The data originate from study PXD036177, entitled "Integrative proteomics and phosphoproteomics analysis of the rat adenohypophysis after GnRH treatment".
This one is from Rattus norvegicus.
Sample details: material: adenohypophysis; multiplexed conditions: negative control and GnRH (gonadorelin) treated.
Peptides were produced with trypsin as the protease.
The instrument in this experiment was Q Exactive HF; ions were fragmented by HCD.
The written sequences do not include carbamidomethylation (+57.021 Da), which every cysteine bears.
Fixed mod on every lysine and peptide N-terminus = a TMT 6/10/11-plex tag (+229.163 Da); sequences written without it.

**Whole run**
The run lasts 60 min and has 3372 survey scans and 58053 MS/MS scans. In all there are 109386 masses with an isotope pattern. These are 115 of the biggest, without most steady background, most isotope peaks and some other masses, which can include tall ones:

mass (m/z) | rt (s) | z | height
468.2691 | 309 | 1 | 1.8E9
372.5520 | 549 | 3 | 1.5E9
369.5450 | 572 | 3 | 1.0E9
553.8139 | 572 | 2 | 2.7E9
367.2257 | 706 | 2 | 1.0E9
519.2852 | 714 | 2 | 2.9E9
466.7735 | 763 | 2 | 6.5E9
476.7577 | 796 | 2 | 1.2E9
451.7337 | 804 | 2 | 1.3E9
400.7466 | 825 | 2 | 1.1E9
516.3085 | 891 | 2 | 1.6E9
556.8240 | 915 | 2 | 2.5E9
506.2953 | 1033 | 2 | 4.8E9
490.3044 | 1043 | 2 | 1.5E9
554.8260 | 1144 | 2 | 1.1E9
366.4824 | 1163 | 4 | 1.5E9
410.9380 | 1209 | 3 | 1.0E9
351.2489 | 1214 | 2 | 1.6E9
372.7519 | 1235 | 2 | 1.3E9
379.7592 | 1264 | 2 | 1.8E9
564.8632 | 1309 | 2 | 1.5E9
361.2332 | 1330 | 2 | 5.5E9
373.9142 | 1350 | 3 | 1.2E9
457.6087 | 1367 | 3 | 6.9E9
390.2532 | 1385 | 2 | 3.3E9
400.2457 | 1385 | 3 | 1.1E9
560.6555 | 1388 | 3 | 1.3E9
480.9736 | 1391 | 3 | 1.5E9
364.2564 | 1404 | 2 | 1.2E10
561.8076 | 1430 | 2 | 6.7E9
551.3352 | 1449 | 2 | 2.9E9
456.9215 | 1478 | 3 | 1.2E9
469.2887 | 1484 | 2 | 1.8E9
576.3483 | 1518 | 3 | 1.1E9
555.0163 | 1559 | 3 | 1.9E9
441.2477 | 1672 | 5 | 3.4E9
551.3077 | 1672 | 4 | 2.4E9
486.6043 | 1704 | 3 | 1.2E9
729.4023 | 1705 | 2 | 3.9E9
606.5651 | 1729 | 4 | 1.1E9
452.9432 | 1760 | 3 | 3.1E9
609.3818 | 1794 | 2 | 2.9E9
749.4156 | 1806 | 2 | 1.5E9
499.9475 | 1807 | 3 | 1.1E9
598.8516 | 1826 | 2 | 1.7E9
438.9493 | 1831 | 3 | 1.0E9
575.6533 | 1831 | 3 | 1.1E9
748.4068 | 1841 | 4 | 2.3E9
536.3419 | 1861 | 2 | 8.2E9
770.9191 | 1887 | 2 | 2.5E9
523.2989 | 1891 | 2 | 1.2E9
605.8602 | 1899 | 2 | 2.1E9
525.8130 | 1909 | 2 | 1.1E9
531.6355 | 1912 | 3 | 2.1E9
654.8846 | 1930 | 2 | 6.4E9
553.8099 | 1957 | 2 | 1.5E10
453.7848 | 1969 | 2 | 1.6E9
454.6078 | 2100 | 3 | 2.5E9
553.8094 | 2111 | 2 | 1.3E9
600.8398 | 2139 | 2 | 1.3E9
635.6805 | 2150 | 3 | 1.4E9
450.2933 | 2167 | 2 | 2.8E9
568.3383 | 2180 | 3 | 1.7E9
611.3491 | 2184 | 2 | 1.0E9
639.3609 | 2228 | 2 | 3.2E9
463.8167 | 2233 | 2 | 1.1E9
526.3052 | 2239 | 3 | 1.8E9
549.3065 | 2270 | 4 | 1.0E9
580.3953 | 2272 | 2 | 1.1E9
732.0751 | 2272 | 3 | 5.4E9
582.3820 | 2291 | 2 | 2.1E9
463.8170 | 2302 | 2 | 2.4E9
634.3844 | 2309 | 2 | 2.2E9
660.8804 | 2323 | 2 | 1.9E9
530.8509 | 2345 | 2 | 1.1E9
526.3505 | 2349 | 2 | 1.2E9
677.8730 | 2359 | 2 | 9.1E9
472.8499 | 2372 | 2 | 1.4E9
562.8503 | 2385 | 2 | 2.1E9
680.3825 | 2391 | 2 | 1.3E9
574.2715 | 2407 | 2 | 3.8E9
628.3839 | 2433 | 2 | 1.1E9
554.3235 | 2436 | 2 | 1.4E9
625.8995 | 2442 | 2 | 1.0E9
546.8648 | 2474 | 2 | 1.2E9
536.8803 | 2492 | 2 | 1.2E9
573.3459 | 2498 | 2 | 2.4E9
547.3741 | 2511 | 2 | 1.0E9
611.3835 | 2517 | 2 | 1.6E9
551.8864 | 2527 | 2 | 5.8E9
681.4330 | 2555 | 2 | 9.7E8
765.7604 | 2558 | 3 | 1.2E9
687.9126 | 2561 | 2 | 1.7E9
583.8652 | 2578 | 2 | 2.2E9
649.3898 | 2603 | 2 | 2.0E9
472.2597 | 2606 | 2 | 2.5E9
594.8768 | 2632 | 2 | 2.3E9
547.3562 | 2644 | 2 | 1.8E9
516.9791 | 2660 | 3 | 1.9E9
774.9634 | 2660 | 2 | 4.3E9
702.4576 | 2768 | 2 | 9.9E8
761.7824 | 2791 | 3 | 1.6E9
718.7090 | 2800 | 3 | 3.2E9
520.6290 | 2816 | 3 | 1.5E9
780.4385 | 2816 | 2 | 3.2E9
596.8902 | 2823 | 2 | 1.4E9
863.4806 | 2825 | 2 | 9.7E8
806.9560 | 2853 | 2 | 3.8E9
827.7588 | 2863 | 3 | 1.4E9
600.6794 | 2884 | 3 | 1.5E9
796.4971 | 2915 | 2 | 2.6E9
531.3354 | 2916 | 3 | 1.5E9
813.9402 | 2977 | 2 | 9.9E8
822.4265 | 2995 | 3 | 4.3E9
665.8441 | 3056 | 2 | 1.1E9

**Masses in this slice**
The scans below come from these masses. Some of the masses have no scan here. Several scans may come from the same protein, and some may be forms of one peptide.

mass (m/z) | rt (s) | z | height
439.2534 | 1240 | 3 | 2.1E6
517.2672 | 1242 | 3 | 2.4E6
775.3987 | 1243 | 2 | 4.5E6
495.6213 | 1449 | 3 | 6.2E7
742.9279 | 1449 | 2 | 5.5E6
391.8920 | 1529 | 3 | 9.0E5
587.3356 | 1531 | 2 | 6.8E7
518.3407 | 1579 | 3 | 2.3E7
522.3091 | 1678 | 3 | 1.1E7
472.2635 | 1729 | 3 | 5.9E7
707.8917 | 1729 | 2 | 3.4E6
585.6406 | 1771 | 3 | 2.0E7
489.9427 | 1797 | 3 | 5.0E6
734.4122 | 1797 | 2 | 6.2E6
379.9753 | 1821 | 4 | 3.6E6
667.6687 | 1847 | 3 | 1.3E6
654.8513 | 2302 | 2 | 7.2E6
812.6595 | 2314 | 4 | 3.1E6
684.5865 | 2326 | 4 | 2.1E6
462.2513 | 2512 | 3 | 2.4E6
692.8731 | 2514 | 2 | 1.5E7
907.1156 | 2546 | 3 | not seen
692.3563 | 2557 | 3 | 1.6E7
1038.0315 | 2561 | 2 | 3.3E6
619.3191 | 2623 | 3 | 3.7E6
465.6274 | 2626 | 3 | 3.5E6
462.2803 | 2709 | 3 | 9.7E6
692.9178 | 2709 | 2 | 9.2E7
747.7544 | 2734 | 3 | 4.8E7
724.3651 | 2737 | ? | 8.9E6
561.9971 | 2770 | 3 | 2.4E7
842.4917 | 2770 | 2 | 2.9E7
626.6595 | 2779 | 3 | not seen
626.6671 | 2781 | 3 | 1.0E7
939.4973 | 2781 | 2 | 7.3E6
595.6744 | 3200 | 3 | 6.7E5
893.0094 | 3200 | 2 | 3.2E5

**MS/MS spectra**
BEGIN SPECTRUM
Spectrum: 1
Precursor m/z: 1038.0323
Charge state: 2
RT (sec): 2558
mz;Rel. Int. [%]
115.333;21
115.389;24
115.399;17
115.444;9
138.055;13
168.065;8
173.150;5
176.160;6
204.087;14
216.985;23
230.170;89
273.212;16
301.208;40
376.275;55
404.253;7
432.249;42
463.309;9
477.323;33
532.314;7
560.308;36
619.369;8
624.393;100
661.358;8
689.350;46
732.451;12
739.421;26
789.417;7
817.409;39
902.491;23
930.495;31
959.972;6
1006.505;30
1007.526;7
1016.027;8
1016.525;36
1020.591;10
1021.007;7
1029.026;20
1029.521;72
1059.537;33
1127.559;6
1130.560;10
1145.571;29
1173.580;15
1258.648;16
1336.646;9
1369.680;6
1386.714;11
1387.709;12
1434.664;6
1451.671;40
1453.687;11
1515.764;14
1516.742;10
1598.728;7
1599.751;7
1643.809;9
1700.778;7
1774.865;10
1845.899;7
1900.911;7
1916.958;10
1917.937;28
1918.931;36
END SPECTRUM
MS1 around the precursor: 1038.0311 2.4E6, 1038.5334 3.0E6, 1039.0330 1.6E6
Candidates, best first:
1. AMQEQLENYDFTK (confidence 0.99)
Assigned peaks:
y3 624.393
whole tag 230.170
precursor-17^2 1029.521
y1 376.275
b4 689.350
b2 432.249
b1 301.208
b10 1451.671
b5 817.409
y6 1016.525
b3 560.308
b7 1059.537
y2 477.323
b6 930.495
y7 1145.571
y4 739.421
y5 902.491
precursor-18^2 1029.026
y8 1258.648
a1 273.212
b8 1173.580
y10 1515.764
y9+i 1387.709
y9 1386.714
y12 1774.865
b9 1336.646
y11 1643.809
a4 661.358
a3 532.314
b11 1598.728
a2 404.253
a5 789.417
y7-18 1127.559
y9-17 1369.680

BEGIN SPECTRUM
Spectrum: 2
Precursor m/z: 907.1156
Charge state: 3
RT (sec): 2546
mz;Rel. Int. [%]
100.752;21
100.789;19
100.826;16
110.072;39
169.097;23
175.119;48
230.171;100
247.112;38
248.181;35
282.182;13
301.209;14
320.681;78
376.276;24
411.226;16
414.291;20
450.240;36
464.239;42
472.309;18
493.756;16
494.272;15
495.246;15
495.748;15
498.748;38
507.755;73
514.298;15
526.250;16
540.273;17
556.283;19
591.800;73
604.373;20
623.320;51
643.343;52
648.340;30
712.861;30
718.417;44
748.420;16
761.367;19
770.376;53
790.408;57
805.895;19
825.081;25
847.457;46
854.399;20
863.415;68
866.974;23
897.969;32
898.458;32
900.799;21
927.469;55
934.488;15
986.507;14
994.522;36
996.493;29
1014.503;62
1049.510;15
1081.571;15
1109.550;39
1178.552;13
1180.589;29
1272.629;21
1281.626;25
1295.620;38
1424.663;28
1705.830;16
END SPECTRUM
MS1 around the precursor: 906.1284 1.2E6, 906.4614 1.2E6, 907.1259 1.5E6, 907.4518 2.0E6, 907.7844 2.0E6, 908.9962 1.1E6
Candidates, best first:
1. FHEFHSPALEDADFENKPM (confidence 0.99)
Assigned peaks:
whole tag 230.171
b6^2 507.755
b8^2 591.800
b13^2 863.415
b6 1014.503
b4 790.408
b5 927.469
b11^2 770.376
b3 643.343
y5 847.457
y4 718.417
b5^2 464.239
y7 1109.550
H immonium 110.072
y9 1295.620
b6-18^2 498.748
y2 247.112
y6 994.522
b10^2 712.861
b9^2 648.340
b6-18 996.493
y8 1180.589
y10 1424.663
int(PA) 169.097
b13-18^2 854.399
y3 604.373
b12^2 805.895
b11-18^2 761.367
b7^2 556.283
int(NK) 472.309
int(PALED) 526.250
y13 1705.830
int(FENK) 748.420
int(PALE) 411.226
b2 514.298
a6 986.507
int(PAL) 282.182

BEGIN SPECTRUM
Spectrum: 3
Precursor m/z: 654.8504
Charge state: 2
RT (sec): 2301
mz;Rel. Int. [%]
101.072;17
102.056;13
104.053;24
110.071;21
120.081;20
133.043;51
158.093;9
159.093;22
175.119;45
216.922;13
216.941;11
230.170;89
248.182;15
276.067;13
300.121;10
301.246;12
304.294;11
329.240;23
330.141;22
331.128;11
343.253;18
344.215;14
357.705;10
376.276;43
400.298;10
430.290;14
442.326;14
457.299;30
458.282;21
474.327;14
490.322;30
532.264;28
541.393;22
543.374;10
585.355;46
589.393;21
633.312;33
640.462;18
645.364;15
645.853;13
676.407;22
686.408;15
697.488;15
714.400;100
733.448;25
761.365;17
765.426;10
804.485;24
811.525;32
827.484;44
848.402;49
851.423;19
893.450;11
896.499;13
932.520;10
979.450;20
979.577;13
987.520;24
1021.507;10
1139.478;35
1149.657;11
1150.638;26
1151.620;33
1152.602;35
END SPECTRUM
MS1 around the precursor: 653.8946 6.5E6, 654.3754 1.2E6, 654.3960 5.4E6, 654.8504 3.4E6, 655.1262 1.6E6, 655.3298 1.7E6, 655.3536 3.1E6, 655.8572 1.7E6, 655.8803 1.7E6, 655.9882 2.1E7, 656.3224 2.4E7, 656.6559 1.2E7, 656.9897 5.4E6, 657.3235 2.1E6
Candidates, best first:
1. LDQCFQLR (confidence 0.90)
Assigned peaks:
whole tag 230.170
C(cam) immonium 133.043
y1 175.119
b2 458.282
F immonium 120.081
y6 851.423
b1 343.253
Q immonium 101.072
a2 430.290
precursor-18^2 645.853
b5 893.450
b6 1021.507
y1-17 158.093

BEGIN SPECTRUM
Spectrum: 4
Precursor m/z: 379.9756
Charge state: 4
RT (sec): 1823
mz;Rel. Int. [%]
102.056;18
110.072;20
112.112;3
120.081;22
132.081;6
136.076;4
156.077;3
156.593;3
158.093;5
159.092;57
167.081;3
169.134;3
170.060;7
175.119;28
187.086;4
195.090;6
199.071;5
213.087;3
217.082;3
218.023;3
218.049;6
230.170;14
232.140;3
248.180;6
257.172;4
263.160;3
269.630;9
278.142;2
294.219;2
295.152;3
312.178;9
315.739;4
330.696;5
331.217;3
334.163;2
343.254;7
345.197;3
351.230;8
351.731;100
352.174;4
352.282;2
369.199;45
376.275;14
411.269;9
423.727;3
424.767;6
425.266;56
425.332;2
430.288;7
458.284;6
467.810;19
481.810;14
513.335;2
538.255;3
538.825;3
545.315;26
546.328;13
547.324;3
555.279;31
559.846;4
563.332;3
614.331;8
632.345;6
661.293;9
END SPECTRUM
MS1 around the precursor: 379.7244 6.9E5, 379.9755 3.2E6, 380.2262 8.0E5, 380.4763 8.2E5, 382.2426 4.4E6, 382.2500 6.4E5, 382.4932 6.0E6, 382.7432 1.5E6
Candidates, best first:
1. KDFIWGHR (confidence 0.99)
Assigned peaks:
b2^2 351.731
W immonium 159.092
b3^2 425.266
y3 369.199
y4 555.279
y1 175.119
F immonium 120.081
H immonium 110.072
b4^2 481.810
whole tag 230.170
y4-17^2 269.630
y2 312.178
y1-17 158.093
y3-17 352.174
y2-17 295.152
y4-17 538.255
y2^2 156.593
y4^2 278.142
b1^2 294.219

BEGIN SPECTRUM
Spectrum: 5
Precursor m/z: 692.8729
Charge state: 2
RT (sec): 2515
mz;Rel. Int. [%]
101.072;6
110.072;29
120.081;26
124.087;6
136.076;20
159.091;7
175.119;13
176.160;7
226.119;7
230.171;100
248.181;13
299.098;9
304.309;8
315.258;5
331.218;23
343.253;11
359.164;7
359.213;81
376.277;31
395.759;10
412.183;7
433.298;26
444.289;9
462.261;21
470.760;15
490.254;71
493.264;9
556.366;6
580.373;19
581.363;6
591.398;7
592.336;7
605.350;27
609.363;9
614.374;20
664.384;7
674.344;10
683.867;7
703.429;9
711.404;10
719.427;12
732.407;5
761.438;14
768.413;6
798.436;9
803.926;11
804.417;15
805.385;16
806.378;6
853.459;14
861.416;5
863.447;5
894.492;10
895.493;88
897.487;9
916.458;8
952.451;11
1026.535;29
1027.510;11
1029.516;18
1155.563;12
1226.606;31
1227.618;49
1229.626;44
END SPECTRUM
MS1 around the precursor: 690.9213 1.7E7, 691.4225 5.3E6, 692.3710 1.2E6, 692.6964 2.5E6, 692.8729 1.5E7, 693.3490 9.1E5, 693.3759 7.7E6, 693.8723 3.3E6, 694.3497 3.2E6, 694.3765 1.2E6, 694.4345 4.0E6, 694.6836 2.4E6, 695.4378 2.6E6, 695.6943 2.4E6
Candidates, best first:
1. EMPSMFGK (confidence 0.99)
Assigned peaks:
whole tag 230.171
y6 895.493
b1 359.213
b2 490.254
y1 376.277
y7 1026.535
y2 433.298
F immonium 120.081
a1 331.218
a2 462.261
y3 580.373
b5 805.385
b6 952.451
y4 711.404
b4 674.344
y5 798.436
precursor-18^2 683.867

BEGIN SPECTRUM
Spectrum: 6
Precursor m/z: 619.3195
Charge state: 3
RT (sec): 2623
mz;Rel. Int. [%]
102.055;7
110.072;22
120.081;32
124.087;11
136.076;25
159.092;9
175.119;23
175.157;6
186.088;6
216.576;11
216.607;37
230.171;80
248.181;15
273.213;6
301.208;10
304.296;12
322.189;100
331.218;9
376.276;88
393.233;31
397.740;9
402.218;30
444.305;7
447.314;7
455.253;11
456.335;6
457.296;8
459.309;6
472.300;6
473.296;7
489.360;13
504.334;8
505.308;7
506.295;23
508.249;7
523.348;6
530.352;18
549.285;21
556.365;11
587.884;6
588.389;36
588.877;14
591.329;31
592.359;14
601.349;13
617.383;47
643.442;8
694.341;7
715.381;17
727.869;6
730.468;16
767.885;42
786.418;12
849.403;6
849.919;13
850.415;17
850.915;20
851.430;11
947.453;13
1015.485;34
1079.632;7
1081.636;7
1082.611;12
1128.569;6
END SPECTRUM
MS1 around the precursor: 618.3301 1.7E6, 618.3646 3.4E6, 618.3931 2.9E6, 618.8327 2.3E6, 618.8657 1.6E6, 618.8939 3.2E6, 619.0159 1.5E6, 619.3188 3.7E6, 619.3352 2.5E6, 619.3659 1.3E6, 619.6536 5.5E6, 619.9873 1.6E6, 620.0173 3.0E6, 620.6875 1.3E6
Candidates, best first:
1. GDFPWDDKDFR (confidence 0.99)
Assigned peaks:
y2 322.189
whole tag 230.171
b9^2 767.885
F immonium 120.081
b2 402.218
y1 175.119
b3 549.285
b6 947.453
y5^2 455.253
W immonium 159.092
y4^2 397.740
y9^2 727.869

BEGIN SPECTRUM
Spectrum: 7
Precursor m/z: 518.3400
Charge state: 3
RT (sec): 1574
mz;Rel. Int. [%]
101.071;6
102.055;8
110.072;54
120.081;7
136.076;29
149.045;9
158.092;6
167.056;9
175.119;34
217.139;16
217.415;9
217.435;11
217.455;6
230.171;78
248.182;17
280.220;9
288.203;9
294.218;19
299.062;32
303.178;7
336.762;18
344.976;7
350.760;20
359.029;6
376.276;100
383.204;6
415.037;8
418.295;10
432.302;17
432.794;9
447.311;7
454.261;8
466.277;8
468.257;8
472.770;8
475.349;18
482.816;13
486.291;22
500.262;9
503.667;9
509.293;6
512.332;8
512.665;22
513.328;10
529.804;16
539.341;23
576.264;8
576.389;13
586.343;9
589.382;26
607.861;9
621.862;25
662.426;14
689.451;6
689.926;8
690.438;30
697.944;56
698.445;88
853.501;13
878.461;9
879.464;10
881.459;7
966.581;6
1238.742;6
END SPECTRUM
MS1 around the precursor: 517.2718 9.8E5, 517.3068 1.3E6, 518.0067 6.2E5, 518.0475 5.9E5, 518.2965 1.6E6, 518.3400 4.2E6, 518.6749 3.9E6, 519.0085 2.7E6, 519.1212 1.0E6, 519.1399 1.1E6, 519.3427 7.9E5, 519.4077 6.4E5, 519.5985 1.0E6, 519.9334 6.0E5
Candidates, best first:
1. KIYTNVK (confidence 0.99)
Assigned peaks:
y1 376.276
whole tag 230.171
y4 690.438
Y immonium 136.076
y3 589.382
precursor-17^3 512.665
b2^2 350.760
b1^2 294.218
y2 475.349
y5 853.501
b4^2 482.816
precursor-18^3 512.332
y6 966.581

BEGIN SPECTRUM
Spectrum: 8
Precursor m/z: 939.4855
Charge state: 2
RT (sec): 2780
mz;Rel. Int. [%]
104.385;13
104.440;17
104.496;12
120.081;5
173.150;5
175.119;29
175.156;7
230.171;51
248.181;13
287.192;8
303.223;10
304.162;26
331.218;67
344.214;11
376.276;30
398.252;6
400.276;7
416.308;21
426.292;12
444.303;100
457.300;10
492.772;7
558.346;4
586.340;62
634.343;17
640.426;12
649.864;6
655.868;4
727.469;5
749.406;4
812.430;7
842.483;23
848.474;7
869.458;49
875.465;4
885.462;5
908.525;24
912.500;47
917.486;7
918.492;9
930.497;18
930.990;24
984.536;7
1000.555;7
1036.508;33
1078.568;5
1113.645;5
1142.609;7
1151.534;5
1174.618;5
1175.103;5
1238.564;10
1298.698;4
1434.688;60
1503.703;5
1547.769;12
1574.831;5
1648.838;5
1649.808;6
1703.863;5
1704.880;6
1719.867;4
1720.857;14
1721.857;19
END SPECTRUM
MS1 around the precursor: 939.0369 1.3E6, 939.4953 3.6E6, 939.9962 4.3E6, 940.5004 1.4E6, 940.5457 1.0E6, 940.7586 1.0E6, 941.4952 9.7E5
Candidates, best first:
1. TLPVSDSALNAFEER (confidence 0.90)
Assigned peaks:
b2 444.303
b1 331.218
y13 1434.688
whole tag 230.171
y9 1036.508
y1 175.119
y2 304.162
precursor-17^2 930.990
b6 842.483
a2 416.308
precursor-18^2 930.497
b4 640.426
y14 1547.769
b2-18 426.292
a1 303.223
y11 1238.564
b8 1000.555
b14+i 1704.880
F immonium 120.081
y10 1151.534
b13 1574.831
b14 1703.863
b9 1113.645

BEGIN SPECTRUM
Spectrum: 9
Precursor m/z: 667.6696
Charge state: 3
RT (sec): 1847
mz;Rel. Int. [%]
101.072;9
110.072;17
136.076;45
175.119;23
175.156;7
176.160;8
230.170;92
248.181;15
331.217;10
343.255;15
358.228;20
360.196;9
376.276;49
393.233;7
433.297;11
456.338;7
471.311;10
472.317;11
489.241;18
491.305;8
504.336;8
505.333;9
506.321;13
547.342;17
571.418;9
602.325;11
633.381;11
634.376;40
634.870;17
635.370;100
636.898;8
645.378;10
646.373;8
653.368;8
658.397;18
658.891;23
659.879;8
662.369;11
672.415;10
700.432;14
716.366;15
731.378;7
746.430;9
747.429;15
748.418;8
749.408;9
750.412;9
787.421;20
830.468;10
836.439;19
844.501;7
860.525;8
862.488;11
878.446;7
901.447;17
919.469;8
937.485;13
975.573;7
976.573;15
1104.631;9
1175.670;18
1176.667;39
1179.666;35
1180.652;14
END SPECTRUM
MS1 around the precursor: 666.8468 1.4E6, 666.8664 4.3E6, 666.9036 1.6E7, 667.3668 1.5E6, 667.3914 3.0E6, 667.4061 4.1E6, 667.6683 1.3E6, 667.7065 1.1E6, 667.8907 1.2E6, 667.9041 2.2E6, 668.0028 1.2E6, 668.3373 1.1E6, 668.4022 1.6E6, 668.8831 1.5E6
Candidates, best first:
1. YLQSDTYNANIEANR (confidence 0.99)
Assigned peaks:
whole tag 230.170
Y immonium 136.076
b3 634.376
y1 175.119
b5 836.439
y4 489.241
y8 901.447
y6 716.366
b2 506.321
b6 937.485
y5 602.325
y3 360.196
Q immonium 101.072
b6-18 919.469
b1 393.233
Probable co-eluting peptide: LLTDDGNK/2 at m/z 667.39, with y1 376.276, b2 456.338, y3 547.342, y4 662.369, b4 672.415, y6 878.446

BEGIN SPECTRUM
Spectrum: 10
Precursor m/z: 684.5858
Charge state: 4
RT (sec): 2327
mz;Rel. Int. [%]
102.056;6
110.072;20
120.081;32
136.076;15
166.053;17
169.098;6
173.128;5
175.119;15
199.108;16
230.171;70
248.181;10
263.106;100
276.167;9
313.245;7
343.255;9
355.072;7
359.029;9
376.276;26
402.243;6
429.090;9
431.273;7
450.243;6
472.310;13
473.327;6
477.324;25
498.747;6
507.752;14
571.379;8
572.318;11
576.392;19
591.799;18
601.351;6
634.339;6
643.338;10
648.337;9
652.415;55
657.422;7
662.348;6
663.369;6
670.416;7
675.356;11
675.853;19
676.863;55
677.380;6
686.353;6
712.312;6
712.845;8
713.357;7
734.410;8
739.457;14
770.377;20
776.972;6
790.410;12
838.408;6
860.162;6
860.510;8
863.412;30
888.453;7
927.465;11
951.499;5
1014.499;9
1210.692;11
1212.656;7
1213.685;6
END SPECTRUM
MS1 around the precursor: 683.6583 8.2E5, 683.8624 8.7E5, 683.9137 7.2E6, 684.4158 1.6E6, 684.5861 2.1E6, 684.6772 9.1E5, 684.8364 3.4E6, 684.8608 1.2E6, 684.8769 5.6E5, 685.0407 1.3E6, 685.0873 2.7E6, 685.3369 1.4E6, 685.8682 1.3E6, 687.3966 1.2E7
Relative to scan 2, the neutral mass is about 15.99 Da heavier. Shared peaks include scan 2's b4, b5, b6, b6^2, b8^2, b9^2, b11^2 and b13^2. Moved by the same mass: that scan's y2 to 263.106, y4 to 734.410.
Candidates, best first:
1. FHEFHSPALEDADFENKPM[Oxidation] (confidence 0.98)
Assigned peaks:
y2 263.106
whole tag 230.171
F immonium 120.081
b13^2 863.412
H immonium 110.072
b11^2 770.377
b8^2 591.799
y1 166.053
y2-64 199.108
b6^2 507.752
b4 790.410
b5 927.465
b3 643.338
b6 1014.499
b9^2 648.337
y4 734.410
b6-18^2 498.747
int(ENK) 601.351
E immonium 102.056
y10-17^2 712.312

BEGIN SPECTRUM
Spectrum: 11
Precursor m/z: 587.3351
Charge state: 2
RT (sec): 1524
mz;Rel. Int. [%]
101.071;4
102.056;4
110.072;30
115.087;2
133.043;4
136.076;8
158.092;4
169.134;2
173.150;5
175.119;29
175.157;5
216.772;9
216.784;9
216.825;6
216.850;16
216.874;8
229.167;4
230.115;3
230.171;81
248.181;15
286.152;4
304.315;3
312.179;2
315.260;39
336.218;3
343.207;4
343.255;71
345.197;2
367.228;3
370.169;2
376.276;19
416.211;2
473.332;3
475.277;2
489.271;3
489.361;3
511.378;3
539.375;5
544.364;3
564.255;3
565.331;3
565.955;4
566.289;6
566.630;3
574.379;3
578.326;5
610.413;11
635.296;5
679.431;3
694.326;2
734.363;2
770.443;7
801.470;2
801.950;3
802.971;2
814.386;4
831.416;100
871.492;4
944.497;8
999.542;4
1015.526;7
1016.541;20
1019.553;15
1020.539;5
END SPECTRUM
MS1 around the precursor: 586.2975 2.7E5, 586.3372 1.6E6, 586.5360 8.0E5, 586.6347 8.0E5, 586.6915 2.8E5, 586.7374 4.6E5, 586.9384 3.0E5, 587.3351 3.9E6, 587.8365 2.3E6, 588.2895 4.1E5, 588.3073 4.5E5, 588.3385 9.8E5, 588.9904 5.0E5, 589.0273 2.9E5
Candidates, best first:
1. LPVACTQR (confidence 0.99)
Assigned peaks:
y7 831.416
whole tag 230.171
b1 343.255
a1 315.260
y1 175.119
b4 610.413
b5 770.443
precursor-18^2 578.326
y5 635.296
b3 539.375
C(cam) immonium 133.043
y1-17 158.092
y2-17 286.152
Q immonium 101.071
b6 871.492
y7-17 814.386
b7 999.542
int(TQ) 230.115
a3 511.378
y4 564.255
y7^2 416.211
y6 734.363

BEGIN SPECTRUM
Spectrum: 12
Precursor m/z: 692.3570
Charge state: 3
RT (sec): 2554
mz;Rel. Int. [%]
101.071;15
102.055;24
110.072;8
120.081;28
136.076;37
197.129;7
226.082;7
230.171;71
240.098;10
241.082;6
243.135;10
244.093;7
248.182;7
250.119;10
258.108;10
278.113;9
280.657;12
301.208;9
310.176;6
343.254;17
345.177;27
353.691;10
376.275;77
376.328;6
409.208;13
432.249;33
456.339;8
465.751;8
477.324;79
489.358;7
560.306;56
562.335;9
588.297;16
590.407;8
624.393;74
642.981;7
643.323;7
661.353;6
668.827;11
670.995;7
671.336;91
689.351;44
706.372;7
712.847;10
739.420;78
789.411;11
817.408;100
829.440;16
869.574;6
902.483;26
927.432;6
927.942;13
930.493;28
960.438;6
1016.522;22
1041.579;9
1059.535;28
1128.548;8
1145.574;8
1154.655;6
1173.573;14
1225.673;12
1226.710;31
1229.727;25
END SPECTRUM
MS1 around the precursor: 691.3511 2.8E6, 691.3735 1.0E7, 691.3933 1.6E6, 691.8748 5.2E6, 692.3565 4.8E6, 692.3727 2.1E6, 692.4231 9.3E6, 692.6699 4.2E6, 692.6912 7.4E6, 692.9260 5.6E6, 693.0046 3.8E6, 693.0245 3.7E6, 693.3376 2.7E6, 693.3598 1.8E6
Same neutral mass as scan 1, at another charge and at about the same time. The peaks in common include that scan's b8, y1, y2, y3, y4, y5, y6 and y7.
Candidates, best first:
1. AMQEQLENYDFTK (confidence 0.99)
Assigned peaks:
b5 817.408
b4-18 671.336
y2 477.324
y4 739.420
y1 376.275
y3 624.393
whole tag 230.171
b3 560.306
b4 689.351
Y immonium 136.076
b2 432.249
b7 1059.535
b6 930.493
F immonium 120.081
y5 902.483
E immonium 102.055
y6 1016.522
Q immonium 101.071
b8 1173.573
a5 789.411
int(QE) 258.108
int(NY-28) 250.119
int(LE) 243.135
int(QE-18) 240.098
int(NY) 278.113
b1 301.208
y7 1145.574
y7-17 1128.548
int(EN) 244.093
int(EN-18) 226.082
a4 661.353

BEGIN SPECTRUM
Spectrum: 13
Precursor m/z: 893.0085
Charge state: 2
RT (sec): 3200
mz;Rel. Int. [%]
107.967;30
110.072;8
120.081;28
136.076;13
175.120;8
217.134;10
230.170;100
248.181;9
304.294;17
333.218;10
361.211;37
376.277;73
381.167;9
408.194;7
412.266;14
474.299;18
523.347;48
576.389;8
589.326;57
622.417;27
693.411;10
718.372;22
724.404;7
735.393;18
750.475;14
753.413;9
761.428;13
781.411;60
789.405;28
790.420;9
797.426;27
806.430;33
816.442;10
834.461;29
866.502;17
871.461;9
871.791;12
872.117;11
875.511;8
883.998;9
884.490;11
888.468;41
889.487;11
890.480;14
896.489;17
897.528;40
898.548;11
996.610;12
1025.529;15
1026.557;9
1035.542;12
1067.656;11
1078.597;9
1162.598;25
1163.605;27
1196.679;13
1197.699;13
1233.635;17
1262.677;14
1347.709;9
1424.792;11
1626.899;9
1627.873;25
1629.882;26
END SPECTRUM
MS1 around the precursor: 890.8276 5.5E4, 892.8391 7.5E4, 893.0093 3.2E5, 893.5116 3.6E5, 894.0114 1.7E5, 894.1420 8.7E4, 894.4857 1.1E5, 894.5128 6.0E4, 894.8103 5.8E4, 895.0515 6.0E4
Candidates, best first:
1. MLDEAVFQVFK (confidence 0.99)
Assigned peaks:
whole tag 230.170
y1 376.277
b3 589.326
y2 523.347
b6 888.468
y5 897.528
b1 361.211
F immonium 120.081
b5 789.405
y3 622.417
b8 1163.605
b4 718.372
b2 474.299
y4 750.475
b9 1262.677
y8 1196.679
y6 996.610
b7 1035.542
y7 1067.656
precursor-17^2 884.490
y10 1424.792
a1 333.218
precursor-18^2 883.998

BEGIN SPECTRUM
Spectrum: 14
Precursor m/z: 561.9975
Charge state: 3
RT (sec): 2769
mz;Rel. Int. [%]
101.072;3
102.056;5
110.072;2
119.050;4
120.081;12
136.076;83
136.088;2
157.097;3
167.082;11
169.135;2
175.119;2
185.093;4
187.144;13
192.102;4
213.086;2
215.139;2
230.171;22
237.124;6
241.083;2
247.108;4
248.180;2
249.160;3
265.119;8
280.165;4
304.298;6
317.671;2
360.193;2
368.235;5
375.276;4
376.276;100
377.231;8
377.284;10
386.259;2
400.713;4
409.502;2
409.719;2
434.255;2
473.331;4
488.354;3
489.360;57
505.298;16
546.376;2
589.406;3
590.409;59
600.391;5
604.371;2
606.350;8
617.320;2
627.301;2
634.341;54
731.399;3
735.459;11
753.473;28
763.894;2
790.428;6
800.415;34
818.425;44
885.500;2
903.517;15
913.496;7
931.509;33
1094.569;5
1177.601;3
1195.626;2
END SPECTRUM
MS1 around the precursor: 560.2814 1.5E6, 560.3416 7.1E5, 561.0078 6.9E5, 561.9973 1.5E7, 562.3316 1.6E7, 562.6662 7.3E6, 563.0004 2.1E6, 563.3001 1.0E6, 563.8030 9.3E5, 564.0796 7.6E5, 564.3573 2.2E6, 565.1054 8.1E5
Candidates, best first:
1. FQEPSLYTIK (confidence 0.99)
Assigned peaks:
y1 376.276
Y immonium 136.076
y3 590.409
y2 489.360
b3 634.341
b5 818.425
b5-18 800.415
b6 931.509
y4 753.473
whole tag 230.171
b2 505.298
a6 903.517
int(TI-28) 187.144
F immonium 120.081
y4-18 735.459
int(PS-18) 167.082
int(YT) 265.119
a3 606.350
b6-18 913.496
a5 790.428
int(YT-28) 237.124
E immonium 102.056
b7 1094.569
y4-18^2 368.235
int(PS) 185.093
int(YT-18) 247.108
b8-18 1177.601
Q immonium 101.072
b4 731.399
int(PS-28) 157.097
int(TI) 215.139
b8 1195.626
b3-17 617.320

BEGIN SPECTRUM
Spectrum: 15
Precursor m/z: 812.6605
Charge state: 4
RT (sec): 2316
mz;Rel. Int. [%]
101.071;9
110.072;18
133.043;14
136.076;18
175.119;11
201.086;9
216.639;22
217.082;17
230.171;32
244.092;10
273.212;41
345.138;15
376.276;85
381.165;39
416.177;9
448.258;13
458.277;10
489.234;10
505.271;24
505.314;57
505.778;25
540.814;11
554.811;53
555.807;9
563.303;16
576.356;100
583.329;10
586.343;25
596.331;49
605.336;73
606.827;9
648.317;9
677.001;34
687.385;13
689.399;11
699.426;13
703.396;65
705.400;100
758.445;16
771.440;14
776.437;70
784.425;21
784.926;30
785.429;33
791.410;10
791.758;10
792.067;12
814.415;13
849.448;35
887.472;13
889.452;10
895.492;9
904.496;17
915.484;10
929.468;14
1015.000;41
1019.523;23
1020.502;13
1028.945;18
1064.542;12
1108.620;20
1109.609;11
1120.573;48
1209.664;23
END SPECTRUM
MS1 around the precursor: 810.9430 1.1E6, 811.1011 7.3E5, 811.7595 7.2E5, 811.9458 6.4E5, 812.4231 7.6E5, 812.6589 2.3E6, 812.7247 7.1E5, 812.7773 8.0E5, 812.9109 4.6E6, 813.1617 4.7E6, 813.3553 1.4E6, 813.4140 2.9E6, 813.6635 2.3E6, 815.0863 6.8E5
Candidates, best first:
1. AIALCHNVTPVYECNGVTDQAEAEK (confidence 0.99)
Assigned peaks:
y3 576.356
y4 705.400
y1 376.276
b9^2 605.336
y5 776.437
b11^2 703.396
y2 505.314
b8^2 554.811
b9-18^2 596.331
y8 1120.573
a1 273.212
b16^2 1015.000
b13^2 849.448
b12^2+i 785.429
whole tag 230.171
b12^2 784.926
y7 1019.523
b9 1209.664
b8 1108.620
H immonium 110.072
Y immonium 136.076
y6 904.496
int(TD) 217.082
b5 758.445
int(TDQ) 345.138
b14^2 929.468
C(cam) immonium 133.043
b6^2 448.258
y6-17 887.472
y4-18 687.385
b17^2 1064.542
int(PVYE) 489.234
int(DQ) 244.092
Q immonium 101.071
int(TDQA) 416.177
int(AE) 201.086

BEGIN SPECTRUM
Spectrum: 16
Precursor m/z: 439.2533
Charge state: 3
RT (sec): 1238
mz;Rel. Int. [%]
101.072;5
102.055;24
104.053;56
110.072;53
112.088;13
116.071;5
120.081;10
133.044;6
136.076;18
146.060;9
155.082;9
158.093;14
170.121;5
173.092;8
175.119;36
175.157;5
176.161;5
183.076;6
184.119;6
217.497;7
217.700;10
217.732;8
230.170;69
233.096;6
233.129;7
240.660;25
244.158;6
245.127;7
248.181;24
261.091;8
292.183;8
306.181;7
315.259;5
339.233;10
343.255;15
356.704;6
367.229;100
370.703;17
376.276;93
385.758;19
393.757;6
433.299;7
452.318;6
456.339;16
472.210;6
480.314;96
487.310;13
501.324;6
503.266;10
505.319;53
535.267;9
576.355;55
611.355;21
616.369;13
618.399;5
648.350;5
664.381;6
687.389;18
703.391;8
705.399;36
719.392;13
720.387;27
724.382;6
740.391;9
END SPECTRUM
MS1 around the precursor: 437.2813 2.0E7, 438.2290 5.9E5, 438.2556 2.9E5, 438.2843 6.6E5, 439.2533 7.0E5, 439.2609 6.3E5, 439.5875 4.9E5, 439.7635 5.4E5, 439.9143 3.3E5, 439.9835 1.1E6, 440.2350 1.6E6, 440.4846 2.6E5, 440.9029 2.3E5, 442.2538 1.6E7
Candidates, best first:
1. HLMEAEK (confidence 0.99)
Assigned peaks:
b1 367.229
b2 480.314
y1 376.276
whole tag 230.170
M immonium 104.053
y3 576.355
H immonium 110.072
y2 505.319
y4 705.399
b2^2 240.660
E immonium 102.055
b3 611.355
y4-18 687.389
b4^2 370.703
y2-18 487.310
a1 339.233
b4 740.391
int(ME) 261.091
b3^2 306.181
a2 452.318
y2-18^2 244.158
b1^2 184.119
int(ME-28) 233.096

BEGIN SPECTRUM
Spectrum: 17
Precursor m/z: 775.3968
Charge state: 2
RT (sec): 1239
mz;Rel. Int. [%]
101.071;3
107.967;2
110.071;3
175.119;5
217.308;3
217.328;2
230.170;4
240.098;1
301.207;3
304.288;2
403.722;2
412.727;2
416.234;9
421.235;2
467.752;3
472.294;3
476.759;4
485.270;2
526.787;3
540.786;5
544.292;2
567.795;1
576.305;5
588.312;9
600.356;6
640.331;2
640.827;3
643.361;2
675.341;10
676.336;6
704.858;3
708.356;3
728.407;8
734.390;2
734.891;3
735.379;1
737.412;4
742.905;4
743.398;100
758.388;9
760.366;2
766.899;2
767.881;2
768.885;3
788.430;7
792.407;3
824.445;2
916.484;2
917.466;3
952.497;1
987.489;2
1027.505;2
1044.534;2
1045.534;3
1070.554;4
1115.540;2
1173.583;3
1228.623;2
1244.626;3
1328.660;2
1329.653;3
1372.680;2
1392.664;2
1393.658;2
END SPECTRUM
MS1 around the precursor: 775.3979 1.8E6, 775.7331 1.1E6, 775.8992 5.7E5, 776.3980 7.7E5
Candidates, best first:
1. ADQVDTQQLM[Oxidation]R (confidence 0.90)
Assigned peaks:
precursor-64^2 743.398
b5 758.388
b2 416.234
y6-64 728.407
y1 175.119
whole tag 230.170
y9-64 1070.554
b1 301.207
y6 792.407
Q immonium 101.071
b4 643.361
b7 987.489
b3 544.292

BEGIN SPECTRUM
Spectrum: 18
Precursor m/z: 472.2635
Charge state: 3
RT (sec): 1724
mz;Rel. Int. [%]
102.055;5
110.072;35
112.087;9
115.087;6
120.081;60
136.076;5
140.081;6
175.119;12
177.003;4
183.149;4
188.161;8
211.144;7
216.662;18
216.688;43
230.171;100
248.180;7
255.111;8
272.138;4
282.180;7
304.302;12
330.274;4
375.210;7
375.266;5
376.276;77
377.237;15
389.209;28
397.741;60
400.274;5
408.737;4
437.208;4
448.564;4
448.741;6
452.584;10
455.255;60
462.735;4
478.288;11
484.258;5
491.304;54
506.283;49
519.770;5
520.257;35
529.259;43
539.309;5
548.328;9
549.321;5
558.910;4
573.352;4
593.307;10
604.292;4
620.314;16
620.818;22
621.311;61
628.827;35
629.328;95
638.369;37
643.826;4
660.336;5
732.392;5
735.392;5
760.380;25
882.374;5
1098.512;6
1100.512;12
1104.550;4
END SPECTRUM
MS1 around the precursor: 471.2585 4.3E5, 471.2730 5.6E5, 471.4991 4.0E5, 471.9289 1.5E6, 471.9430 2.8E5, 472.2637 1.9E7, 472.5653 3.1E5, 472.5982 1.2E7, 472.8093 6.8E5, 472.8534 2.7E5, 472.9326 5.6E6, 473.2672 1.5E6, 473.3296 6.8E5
Candidates, best first:
1. FEDRFDK (confidence 0.99)
Assigned peaks:
whole tag 230.171
y1 376.276
b3 621.311
y5^2 455.255
y4^2 397.741
F immonium 120.081
y2 491.304
b2 506.283
y3 638.369
b6^2 520.257
b4^2 389.209
b4-17 760.380
b1 377.237
a2 478.288
R-17 immonium 112.087
y6^2 519.770
E immonium 102.055
int(DR) 272.138

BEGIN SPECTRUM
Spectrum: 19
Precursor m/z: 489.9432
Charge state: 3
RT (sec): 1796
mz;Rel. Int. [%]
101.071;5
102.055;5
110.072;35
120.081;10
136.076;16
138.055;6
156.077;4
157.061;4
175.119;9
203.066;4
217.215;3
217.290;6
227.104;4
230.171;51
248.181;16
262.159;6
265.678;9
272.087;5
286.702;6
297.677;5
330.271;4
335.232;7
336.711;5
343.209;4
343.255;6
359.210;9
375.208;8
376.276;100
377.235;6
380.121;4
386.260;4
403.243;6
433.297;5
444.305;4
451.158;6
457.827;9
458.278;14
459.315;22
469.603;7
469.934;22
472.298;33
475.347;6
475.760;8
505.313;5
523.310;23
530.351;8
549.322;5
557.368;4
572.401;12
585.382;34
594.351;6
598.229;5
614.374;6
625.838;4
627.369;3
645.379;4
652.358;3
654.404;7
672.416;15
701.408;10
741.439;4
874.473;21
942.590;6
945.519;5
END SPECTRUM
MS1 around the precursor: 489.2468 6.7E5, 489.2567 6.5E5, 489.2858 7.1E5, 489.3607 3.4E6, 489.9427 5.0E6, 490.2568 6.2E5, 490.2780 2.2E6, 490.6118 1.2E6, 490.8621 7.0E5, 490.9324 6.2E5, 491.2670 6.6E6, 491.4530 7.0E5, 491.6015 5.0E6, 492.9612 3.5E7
Candidates, best first:
1. ELLSSDAM[Oxidation]K (confidence 0.99)
Assigned peaks:
y1 376.276
whole tag 230.171
b3 585.382
b2 472.298
y2 523.310
y2-64 459.315
b6 874.473
b4 672.416
b1 359.210
y3-64^2 265.678
y3-64 530.351
b4-18 654.404
y2^2 262.159
y3 594.351
E immonium 102.055
y3^2 297.677
b7 945.519
b5-18 741.439
y4-64 645.379
a2 444.305

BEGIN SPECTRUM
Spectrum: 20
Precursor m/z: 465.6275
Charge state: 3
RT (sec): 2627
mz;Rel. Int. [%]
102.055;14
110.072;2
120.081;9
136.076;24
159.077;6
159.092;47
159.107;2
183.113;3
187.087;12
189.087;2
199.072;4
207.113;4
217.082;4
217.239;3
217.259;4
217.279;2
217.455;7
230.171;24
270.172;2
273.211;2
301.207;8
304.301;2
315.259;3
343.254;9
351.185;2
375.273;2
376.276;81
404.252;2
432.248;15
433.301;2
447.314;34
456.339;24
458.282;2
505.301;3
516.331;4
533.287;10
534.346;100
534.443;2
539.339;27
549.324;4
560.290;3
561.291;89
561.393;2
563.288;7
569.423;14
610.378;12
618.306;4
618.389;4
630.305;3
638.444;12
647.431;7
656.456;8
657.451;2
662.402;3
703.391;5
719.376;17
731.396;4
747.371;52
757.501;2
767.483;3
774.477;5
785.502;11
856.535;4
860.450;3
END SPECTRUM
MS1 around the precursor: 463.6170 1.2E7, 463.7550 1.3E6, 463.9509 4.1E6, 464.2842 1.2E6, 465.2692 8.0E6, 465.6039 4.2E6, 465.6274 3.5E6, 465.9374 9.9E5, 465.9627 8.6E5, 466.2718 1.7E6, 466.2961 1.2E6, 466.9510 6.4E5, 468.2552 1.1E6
Candidates, best first:
1. ILISEAYK (confidence 0.99)
Assigned peaks:
y1 376.276
y2 539.339
whole tag 230.171
b2 456.339
Y immonium 136.076
b3 569.423
E immonium 102.055
y3 610.378
b4-18 638.444
b5 785.502
b1 343.254
b4 656.456
b6 856.535
b5-18 767.483
a1 315.259
y2^2 270.172
a5 757.501

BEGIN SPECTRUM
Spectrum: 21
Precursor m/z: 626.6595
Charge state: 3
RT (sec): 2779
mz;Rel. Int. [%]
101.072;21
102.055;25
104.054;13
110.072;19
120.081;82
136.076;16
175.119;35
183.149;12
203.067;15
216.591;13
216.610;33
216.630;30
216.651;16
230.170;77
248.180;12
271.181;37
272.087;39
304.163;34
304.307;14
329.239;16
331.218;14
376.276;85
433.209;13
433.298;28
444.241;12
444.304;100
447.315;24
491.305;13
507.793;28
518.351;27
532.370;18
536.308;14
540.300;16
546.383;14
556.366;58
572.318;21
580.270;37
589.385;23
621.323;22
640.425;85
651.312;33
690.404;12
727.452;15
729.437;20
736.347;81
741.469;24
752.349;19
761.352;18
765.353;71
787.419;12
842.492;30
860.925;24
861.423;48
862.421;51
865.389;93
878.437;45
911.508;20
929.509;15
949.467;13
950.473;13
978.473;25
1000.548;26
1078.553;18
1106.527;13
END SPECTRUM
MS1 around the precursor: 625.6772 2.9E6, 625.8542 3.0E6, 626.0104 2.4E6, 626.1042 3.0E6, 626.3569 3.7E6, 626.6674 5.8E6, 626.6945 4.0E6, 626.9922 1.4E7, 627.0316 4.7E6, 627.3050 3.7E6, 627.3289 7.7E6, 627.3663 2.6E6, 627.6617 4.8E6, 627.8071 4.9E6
Same neutral mass as scan 8, at another charge and at about the same time. Recurring here: scan 8's b1, b2, b4, b6, b8, y1 and y2.
Candidates, best first:
1. TLPVSDSALNAFEER (confidence 0.90)
Assigned peaks:
b2 444.304
b4 640.425
F immonium 120.081
whole tag 230.170
y6 765.353
y7-17+i 862.421
y7-17 861.423
y7 878.437
y4 580.270
y1 175.119
y2 304.163
y5 651.312
b6 842.492
b8 1000.548
E immonium 102.055
b7-18 911.508
b5 727.452
b7 929.509
b1 331.218
y3 433.209
y8+i 950.473
y8 949.467

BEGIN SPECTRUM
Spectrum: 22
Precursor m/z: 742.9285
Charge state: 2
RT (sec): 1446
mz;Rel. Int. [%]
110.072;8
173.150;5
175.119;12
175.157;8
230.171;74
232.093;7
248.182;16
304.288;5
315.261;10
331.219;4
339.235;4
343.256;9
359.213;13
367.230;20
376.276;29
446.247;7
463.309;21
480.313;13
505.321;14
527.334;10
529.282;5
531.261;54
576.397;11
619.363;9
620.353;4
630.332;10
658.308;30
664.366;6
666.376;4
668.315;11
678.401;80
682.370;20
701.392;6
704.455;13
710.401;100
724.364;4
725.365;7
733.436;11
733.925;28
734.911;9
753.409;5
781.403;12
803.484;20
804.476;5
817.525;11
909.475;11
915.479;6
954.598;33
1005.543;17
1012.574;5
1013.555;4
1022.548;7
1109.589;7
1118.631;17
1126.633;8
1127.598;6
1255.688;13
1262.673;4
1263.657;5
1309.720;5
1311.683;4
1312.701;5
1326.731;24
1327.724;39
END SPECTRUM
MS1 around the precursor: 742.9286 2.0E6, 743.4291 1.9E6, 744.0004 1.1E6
Candidates, best first:
1. HLSDAINEK (confidence 0.99)
Assigned peaks:
whole tag 230.171
y1 376.276
precursor-18^2 733.925
y5 803.484
b4 682.370
b1 367.230
y8 1118.631
y7 1005.543
y2 505.321
b2 480.313
y3 619.363
H immonium 110.072
b8 1109.589
b4-18 664.366
b5 753.409
a1 339.235

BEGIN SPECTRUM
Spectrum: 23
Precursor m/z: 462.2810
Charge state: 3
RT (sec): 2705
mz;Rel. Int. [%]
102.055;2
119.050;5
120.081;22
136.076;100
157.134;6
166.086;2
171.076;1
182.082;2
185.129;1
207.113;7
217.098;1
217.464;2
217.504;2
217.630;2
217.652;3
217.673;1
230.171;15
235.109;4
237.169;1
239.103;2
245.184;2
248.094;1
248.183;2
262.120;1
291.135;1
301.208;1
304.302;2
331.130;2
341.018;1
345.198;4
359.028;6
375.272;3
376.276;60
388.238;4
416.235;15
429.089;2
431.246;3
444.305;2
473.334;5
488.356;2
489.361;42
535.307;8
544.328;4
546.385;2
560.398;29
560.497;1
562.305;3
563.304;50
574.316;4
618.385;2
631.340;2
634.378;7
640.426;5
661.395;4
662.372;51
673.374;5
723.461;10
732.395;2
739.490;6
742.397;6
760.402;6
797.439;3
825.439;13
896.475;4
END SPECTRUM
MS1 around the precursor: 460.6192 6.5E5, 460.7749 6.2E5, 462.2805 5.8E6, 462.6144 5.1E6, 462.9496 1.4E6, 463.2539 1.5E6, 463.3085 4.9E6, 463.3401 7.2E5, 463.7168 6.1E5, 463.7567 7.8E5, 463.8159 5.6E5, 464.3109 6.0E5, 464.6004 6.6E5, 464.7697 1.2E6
Candidates, best first:
1. DAFVYAIK (confidence 0.99)
Assigned peaks:
Y immonium 136.076
y1 376.276
b4 662.372
b3 563.304
y2 489.361
y3 560.398
F immonium 120.081
b2 416.235
whole tag 230.171
b5 825.439
y4 723.461
a3 535.307
int(YA-28) 207.113
a4 634.378
int(AI-28) 157.134
a2 388.238
b6 896.475
b1 345.198
int(YA) 235.109
a5 797.439
y2^2 245.184
int(AI) 185.129

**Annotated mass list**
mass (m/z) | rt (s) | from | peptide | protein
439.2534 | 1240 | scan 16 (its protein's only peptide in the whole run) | HLMEAEK | Slc12a6 (rests on one peptide)
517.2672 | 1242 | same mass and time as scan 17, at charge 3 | ADQVDTQQLM[Oxidation]R | Ehd4
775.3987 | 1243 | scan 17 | ADQVDTQQLM[Oxidation]R | Ehd4
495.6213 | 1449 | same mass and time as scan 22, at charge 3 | HLSDAINEK | Afg3l2
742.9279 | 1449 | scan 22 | HLSDAINEK | Afg3l2
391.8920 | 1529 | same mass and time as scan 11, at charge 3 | LPVACTQR | Atp9a
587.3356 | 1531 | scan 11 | LPVACTQR | Atp9a
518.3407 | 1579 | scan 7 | KIYTNVK | Tm9sf3
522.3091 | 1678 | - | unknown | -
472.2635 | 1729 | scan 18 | FEDRFDK | Tm9sf3
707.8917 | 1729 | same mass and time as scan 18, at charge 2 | FEDRFDK | Tm9sf3
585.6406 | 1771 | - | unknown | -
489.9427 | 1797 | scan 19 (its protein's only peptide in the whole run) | ELLSSDAM[Oxidation]K | Inpp5a (rests on one peptide)
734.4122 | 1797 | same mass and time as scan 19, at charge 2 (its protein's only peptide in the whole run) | ELLSSDAM[Oxidation]K | Inpp5a (rests on one peptide)
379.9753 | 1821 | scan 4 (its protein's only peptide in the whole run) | KDFIWGHR | Pofut2 (rests on one peptide)
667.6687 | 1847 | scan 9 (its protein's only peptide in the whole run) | YLQSDTYNANIEANR | Bco1 (rests on one peptide)
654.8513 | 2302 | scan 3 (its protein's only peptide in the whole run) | LDQCFQLR | Kalrn (or a close relative) (rests on one peptide)
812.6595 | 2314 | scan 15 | AIALCHNVTPVYECNGVTDQAEAEK | Atp9a
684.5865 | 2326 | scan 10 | FHEFHSPALEDADFENKPM[Oxidation] | Ehd4
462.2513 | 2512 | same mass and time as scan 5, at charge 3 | EMPSMFGK | Ehd4
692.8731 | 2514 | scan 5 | EMPSMFGK | Ehd4
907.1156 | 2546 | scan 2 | FHEFHSPALEDADFENKPM | Ehd4
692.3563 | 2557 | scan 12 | AMQEQLENYDFTK | Ehd4
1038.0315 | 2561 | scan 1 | AMQEQLENYDFTK | Ehd4
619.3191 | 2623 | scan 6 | GDFPWDDKDFR | Afg3l2
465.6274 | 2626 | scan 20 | ILISEAYK | Afg3l2
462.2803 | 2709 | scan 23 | DAFVYAIK | Tm9sf3
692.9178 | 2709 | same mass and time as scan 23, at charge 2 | DAFVYAIK | Tm9sf3
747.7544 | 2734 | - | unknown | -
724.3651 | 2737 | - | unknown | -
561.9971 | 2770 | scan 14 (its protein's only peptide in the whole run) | FQEPSLYTIK | Copz2 (rests on one peptide)
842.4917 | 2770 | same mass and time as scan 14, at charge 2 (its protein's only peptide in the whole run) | FQEPSLYTIK | Copz2 (rests on one peptide)
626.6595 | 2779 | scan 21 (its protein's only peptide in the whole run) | TLPVSDSALNAFEER | C8g (rests on one peptide)
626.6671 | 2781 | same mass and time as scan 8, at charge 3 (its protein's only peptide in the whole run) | TLPVSDSALNAFEER | C8g (rests on one peptide)
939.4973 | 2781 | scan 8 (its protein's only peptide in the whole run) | TLPVSDSALNAFEER | C8g (rests on one peptide)
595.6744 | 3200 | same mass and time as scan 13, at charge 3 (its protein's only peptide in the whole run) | MLDEAVFQVFK | Nav1 (rests on one peptide)
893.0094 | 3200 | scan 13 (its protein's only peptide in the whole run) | MLDEAVFQVFK | Nav1 (rests on one peptide)

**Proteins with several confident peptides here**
- Scans 1, 2, 5, 10, 12 and 17: 4 peptides of EH-domain containing 4 (Ehd4, F7F1H3). These scans cover residues 45-63, 224-234, 320-327 and 361-373 of its 541 residues.
- Scans 6, 20 and 22: 3 peptides of AFG3 like matrix AAA peptidase subunit 2 (Afg3l2, F1LN92). These scans cover residues 133-143, 534-542 and 702-709 of its 802 residues.
- Scans 7, 18 and 23: 3 peptides of Transmembrane 9 superfamily member (Tm9sf3, D3ZUD8). These scans cover residues 138-145, 224-230 and 601-607 of its 609 residues.
- Scans 11 and 15: 2 peptides of Phospholipid-transporting ATPase (Atp9a, A0A8I6GI47). These scans cover residues 260-267 and 520-544 of its 1105 residues.